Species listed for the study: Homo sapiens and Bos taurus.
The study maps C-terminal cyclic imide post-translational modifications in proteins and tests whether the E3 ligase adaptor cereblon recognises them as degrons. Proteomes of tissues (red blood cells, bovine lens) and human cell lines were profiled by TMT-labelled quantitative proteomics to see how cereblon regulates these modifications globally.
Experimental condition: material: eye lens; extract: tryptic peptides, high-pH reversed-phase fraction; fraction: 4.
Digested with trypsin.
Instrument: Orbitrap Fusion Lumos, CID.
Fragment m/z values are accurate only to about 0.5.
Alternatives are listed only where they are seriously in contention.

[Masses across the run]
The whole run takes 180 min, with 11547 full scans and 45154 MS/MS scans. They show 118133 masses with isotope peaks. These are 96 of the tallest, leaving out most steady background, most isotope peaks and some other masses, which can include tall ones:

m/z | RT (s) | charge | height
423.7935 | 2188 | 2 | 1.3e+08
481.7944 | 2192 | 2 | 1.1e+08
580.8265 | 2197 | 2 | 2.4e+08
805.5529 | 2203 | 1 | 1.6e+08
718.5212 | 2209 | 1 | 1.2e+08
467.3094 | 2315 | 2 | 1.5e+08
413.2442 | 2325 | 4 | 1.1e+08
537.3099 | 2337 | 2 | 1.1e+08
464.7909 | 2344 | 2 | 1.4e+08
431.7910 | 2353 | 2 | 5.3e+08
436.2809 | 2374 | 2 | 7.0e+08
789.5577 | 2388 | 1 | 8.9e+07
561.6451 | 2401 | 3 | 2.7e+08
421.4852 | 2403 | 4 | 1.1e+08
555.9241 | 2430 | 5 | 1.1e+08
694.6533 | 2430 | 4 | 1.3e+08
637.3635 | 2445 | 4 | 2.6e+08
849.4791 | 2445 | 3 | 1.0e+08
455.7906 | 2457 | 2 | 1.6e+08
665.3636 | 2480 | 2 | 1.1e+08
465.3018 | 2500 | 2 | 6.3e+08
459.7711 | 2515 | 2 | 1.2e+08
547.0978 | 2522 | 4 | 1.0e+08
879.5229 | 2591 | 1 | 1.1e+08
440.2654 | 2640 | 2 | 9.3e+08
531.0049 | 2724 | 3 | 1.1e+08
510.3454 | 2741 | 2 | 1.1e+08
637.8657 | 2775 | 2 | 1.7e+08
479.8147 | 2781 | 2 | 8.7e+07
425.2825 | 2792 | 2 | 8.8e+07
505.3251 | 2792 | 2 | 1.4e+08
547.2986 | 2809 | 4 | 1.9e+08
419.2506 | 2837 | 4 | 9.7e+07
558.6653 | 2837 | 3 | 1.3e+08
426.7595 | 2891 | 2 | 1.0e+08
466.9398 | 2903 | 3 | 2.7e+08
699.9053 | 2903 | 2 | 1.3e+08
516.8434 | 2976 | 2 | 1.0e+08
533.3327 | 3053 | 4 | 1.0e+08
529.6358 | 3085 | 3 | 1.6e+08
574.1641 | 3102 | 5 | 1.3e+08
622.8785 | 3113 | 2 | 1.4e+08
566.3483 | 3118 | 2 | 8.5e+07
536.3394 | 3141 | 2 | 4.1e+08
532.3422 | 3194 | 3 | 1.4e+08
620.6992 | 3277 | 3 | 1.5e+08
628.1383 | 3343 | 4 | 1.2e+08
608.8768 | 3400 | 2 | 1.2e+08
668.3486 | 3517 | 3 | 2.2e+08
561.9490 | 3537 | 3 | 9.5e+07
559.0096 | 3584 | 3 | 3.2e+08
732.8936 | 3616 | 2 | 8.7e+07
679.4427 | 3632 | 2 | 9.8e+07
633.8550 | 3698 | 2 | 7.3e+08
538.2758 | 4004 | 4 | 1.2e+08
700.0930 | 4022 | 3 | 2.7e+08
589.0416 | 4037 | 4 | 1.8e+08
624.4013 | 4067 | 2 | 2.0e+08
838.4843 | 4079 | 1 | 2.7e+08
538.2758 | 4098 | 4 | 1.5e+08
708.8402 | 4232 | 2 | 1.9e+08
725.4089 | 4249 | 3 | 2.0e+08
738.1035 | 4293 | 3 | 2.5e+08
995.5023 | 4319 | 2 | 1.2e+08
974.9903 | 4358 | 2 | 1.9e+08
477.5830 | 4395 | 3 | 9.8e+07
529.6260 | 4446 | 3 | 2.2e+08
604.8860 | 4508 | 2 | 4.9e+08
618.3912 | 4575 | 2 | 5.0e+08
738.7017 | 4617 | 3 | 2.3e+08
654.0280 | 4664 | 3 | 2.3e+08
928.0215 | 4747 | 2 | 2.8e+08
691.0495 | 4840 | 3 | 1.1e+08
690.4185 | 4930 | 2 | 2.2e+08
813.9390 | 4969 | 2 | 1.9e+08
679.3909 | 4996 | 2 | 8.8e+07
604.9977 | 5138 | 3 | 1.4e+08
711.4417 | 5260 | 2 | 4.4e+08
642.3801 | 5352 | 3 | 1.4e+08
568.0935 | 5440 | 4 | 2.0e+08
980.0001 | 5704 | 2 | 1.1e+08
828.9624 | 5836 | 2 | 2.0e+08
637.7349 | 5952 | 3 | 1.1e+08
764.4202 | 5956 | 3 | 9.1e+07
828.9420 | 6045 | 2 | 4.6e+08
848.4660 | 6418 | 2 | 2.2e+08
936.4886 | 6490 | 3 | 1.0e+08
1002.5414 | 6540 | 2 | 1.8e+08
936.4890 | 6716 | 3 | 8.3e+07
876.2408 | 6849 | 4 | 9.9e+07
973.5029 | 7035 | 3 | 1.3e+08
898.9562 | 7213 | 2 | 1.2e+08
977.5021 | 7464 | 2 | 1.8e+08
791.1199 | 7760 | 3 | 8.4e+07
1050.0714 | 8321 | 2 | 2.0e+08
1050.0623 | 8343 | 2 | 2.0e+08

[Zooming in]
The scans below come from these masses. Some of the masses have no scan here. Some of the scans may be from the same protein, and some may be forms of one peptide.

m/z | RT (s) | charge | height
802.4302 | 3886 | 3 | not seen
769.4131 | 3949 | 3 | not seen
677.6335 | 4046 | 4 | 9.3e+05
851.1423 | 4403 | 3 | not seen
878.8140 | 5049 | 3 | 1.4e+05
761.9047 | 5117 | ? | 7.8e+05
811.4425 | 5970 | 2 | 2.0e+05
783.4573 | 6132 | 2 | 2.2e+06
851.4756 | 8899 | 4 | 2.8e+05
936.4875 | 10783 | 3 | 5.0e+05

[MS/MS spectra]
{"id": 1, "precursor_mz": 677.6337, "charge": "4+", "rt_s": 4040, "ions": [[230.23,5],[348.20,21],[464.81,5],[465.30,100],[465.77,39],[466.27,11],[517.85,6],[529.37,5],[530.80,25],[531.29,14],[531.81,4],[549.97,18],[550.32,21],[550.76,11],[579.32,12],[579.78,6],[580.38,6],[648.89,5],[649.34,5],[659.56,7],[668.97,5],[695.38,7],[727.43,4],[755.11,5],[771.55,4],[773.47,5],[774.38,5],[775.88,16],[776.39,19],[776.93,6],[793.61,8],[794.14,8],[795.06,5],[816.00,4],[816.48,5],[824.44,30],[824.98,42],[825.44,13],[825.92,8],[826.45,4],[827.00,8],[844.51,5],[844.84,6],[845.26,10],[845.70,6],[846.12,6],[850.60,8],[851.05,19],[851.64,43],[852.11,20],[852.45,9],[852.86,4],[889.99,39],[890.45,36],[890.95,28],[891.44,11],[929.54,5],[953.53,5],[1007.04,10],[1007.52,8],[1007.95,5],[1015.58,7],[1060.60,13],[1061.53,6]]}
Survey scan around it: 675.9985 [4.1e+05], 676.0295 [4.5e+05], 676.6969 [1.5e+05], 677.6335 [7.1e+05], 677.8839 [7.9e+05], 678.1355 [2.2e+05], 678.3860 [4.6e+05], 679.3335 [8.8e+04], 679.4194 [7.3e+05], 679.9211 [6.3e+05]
Plausible peptides:
  (+229.16)-VK(+229.16)QDMPPVGGYGPIDYK(+229.16)R (confidence 0.99)
Interpreted peaks:
ion	m/z
y3(2+)	348.20
b4(2+)	465.30
b5(2+)	530.80
y13(3+)	550.32
b6(2+)	579.32
y9(2+)	649.34
y3	695.38
y11(2+)	727.43
y12(2+)	776.39
y17(3+)	794.14
y13(2+)	824.44
b12(2+)	844.51
y14(2+)	889.99
b4	929.54
b15(2+)	1007.04
b5	1060.60
b5 isotope	1061.53

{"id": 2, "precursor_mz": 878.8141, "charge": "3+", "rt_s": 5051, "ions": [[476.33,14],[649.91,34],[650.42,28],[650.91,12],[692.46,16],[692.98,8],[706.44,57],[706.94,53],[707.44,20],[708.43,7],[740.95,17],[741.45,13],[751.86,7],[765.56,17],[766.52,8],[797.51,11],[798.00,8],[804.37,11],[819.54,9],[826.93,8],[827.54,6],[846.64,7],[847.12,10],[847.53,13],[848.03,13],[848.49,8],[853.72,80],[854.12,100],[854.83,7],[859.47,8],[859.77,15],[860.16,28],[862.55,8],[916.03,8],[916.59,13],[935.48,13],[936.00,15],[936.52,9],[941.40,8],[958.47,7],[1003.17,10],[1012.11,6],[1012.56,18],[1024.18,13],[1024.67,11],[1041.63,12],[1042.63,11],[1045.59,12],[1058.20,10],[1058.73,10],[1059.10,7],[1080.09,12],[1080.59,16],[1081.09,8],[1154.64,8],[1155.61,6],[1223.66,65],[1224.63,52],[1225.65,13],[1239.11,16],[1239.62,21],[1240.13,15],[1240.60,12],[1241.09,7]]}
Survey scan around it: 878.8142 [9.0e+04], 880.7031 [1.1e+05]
Plausible peptides:
  (+229.16)-MDAQEHK(+229.16)IS(-18.01)LFEGANFK(+229.16) (confidence 0.90)
Interpreted peaks:
ion	m/z
b2	476.33
b7(2+)	649.91
b8(2+)	706.44
b9(2+)	740.95
y5	765.56
y5 isotope	766.52
b10(2+)	797.51
b5	804.37
y11(2+)	847.53
y12(2+)	916.03
b12(2+)	935.48
b6	941.40
y7	1041.63
y15(2+)	1080.09
y8	1154.64
y8 isotope	1155.61
y9	1223.66
y9 isotope	1224.63

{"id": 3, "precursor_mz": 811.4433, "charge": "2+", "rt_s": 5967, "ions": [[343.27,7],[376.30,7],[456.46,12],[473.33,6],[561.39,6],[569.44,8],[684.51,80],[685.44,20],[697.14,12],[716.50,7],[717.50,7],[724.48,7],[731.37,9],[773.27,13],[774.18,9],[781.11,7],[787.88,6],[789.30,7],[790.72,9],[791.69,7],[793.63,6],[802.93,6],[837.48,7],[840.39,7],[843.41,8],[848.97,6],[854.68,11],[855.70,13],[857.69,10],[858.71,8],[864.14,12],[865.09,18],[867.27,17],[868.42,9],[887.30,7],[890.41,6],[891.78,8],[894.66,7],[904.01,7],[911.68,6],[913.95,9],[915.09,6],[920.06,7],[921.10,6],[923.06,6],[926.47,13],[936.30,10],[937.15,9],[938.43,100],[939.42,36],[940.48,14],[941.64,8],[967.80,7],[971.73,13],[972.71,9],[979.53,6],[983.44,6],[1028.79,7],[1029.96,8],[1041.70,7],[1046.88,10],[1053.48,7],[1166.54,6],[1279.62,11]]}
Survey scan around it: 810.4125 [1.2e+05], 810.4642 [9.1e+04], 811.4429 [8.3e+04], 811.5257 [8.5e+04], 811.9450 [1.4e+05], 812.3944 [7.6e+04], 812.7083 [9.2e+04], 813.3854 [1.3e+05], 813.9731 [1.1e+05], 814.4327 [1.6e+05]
Plausible peptides:
  (+229.16)-IILDPMTFSEAR (confidence 0.90)
Interpreted peaks:
ion	m/z
b1	343.27
b2	456.46
b3	569.44
b4	684.51
b4 isotope	685.44
b6-H2O	894.66
y8	938.43
y8 isotope	939.42
y9	1053.48
y10	1166.54
y11	1279.62

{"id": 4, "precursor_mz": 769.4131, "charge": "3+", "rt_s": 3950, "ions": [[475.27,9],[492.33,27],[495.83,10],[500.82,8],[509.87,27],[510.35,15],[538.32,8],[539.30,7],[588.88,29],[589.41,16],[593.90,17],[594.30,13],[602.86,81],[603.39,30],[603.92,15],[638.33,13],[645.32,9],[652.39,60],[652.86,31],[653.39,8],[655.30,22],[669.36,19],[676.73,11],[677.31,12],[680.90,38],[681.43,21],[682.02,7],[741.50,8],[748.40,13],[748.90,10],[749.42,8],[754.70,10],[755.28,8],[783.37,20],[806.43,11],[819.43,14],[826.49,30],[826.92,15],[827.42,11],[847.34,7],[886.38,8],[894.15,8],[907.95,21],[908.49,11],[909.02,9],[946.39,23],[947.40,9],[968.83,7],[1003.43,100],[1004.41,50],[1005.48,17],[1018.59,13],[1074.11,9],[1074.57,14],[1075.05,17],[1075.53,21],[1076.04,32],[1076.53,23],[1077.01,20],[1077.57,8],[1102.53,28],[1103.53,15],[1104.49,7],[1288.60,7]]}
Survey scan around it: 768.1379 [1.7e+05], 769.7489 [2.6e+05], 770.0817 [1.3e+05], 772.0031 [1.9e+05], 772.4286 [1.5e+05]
Plausible peptides:
  (+229.16)-K(+229.16)VSSGTWVGYQYPGYR (confidence 0.90)
Interpreted peaks:
ion	m/z
y4	492.33
b6(2+)	509.87
b7(2+)	602.86
y5-NH3	638.33
b8(2+)	652.39
y5	655.30
b9(2+)	680.90
y6	783.37
b11(2+)	826.49
b12(2+)	907.95
y7	946.39
y7 isotope	947.40
y8	1003.43
y8 isotope	1004.41
b6	1018.59
y9	1102.53
y9 isotope	1103.53
y10	1288.60

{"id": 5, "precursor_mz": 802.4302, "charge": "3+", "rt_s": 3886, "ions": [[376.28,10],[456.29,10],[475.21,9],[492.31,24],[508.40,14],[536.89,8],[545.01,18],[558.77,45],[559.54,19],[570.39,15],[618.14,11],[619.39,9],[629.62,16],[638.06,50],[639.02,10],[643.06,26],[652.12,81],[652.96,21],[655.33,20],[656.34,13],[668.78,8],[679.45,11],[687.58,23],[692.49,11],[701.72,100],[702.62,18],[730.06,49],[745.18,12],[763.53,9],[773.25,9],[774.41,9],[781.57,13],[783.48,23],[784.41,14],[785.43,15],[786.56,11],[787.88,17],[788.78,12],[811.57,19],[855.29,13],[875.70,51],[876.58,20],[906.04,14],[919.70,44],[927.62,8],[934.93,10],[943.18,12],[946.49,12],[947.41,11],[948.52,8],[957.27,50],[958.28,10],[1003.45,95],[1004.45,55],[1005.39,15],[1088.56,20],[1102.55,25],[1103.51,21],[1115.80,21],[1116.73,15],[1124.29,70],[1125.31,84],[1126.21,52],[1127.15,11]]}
Against scan 4, the neutral mass is about 99.05 Da heavier. The peaks in common include that scan's y4, y5, y6, y7, y8 and y9. Shifted by that mass, divided by the ion's charge: scan 4's b8(2+) to 701.72 (b9(2+) here).
Plausible peptides:
  (+229.16)-VK(+229.16)VSSGTWVGYQYPGYR (confidence 0.90)
Interpreted peaks:
ion	m/z
y4-NH3	475.21
y4	492.31
y5	655.33
b9(2+)	701.72
y6	783.48
y6 isotope	784.41
y7	946.49
y8	1003.45
y8 isotope	1004.45
y9	1102.55
y9 isotope	1103.51

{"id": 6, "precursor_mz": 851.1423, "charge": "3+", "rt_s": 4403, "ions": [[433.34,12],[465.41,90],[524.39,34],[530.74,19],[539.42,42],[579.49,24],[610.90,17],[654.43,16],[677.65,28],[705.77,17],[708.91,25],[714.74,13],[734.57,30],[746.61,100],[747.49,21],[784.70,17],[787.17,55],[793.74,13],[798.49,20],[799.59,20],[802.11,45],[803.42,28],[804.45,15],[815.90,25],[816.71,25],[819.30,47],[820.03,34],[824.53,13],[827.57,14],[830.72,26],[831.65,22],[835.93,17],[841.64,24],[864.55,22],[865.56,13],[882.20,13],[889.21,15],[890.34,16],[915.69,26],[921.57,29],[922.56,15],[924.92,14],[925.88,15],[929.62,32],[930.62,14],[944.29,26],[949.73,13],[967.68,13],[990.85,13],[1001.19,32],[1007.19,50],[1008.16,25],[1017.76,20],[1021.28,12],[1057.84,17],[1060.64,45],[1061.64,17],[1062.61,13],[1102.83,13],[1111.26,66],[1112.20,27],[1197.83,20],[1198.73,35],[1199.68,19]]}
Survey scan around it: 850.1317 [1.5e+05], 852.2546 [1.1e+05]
Compared with scan 1, the neutral mass is about 156.10 Da lighter. The peaks in common include that scan's b4, b4(2+), b5, b6(2+) and b15(2+). Shifted by that mass, divided by the ion's charge: that scan's y3 to 539.42 (y2 here), y13(2+) to 746.61 (y12(2+) here).
Plausible peptides:
  (+229.16)-VK(+229.16)QDMPPVGGYGPIDYK(+229.16) (confidence 0.99)
Interpreted peaks:
ion	m/z
b4(2+)	465.41
y2	539.42
b6(2+)	579.49
y3	654.43
b8(2+)	677.65
b10(2+)	734.57
y12(2+)	746.61
b11(2+)	815.90
y5	864.55
y5 isotope	865.56
y6	921.57
y6 isotope	922.56
b4	929.62
b4 isotope	930.62
b14(2+)	949.73
b15(2+)	1007.19
b5	1060.64
b5 isotope	1061.64
y9	1198.73
y9 isotope	1199.68

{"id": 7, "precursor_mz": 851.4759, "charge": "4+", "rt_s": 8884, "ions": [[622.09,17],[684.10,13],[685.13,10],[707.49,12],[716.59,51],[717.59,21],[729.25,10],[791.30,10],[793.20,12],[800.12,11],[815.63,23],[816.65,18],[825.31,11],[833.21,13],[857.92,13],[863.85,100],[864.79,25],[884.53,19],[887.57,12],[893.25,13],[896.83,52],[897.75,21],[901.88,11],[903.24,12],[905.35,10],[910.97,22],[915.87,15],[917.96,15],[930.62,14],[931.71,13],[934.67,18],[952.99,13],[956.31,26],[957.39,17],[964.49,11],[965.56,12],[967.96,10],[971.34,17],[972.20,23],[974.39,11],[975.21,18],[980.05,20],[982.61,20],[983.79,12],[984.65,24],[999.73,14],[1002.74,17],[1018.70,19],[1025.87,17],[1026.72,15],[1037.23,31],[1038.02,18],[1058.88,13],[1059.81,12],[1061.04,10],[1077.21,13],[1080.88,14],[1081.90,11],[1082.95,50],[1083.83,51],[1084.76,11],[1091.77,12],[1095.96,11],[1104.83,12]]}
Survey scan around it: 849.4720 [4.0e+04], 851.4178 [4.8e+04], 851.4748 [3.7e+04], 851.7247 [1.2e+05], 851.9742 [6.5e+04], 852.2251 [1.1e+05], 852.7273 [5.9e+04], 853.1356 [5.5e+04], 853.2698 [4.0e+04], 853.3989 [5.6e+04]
Plausible peptides:
  (+229.16)-VLQMLRENLEEEATVMK(+229.16)DVPGWK(+229.16) (confidence 0.90)
Interpreted peaks:
ion	m/z
y4	716.59
y4 isotope	717.59
b11(2+)	793.20
y5	815.63
b18(3+) or y18(3+)	863.85
b13(2+)	893.25
b19(3+)	896.83
y6	930.62

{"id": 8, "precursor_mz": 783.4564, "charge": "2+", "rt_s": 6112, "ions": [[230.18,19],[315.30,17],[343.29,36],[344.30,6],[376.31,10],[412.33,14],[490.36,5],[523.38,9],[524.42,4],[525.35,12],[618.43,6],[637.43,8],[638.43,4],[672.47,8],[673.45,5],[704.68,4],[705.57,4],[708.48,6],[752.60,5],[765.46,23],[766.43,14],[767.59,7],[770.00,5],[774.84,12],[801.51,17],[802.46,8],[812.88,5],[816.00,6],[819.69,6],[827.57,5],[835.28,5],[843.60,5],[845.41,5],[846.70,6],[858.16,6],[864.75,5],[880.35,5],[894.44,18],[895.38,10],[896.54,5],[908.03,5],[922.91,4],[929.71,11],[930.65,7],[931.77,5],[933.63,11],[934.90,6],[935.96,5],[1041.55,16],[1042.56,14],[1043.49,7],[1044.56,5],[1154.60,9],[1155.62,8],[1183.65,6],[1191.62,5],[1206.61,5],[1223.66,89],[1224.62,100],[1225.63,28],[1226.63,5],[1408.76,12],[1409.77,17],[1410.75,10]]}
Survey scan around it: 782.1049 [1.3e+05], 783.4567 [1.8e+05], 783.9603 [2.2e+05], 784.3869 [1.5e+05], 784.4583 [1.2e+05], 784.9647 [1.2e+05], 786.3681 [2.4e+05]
Relative to scan 2, the neutral mass is about 1068.52 Da lighter. The peaks in common include that scan's y5, y7, y8 and y9.
Plausible peptides:
  (+229.16)-IS(-18.01)LFEGANFK(+229.16) (confidence 0.90)
Interpreted peaks:
ion	m/z
a1	315.30
b1	343.29
y1	376.31
b2	412.33
y2	523.38
b3	525.35
y3	637.43
y3 isotope	638.43
b4	672.47
y4	708.48
y5	765.46
y5 isotope	766.43
b5	801.51
b5 isotope	802.46
y6	894.44
y6 isotope	895.38
b7	929.71
b7 isotope	930.65
y7	1041.55
y8	1154.60
y8 isotope	1155.62
y9-NH3	1206.61
y9	1223.66

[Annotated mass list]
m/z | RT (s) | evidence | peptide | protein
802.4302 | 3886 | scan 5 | (+229.16)-VK(+229.16)VSSGTWVGYQYPGYR | CRYBB1
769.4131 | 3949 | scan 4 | (+229.16)-K(+229.16)VSSGTWVGYQYPGYR | CRYBB1
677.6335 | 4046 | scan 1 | (+229.16)-VK(+229.16)QDMPPVGGYGPIDYK(+229.16)R | NDUFA13
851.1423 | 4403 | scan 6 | (+229.16)-VK(+229.16)QDMPPVGGYGPIDYK(+229.16) | NDUFA13
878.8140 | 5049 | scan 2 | (+229.16)-MDAQEHK(+229.16)IS(-18.01)LFEGANFK(+229.16) | CRYBB1
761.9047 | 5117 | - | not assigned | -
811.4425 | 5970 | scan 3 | (+229.16)-IILDPMTFSEAR | CTNNA2
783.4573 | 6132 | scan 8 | (+229.16)-IS(-18.01)LFEGANFK(+229.16) | CRYBB1
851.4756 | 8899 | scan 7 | (+229.16)-VLQMLRENLEEEATVMK(+229.16)DVPGWK(+229.16) | NDUFA13
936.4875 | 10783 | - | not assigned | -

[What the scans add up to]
- Scans 1, 6 and 7: 3 peptides of NADH dehydrogenase [ubiquinone] 1 alpha subcomplex subunit 13 (NDUFA13, Q95KV7). These scans cover residues 6-23 and 83-105 of its 144 residues.
- Scans 2, 4, 5 and 8: 4 peptides of Beta-crystallin B1 (CRYBB1, P53674, Homo sapiens). These scans cover residues 144-160 and 186-202 of its 252 residues.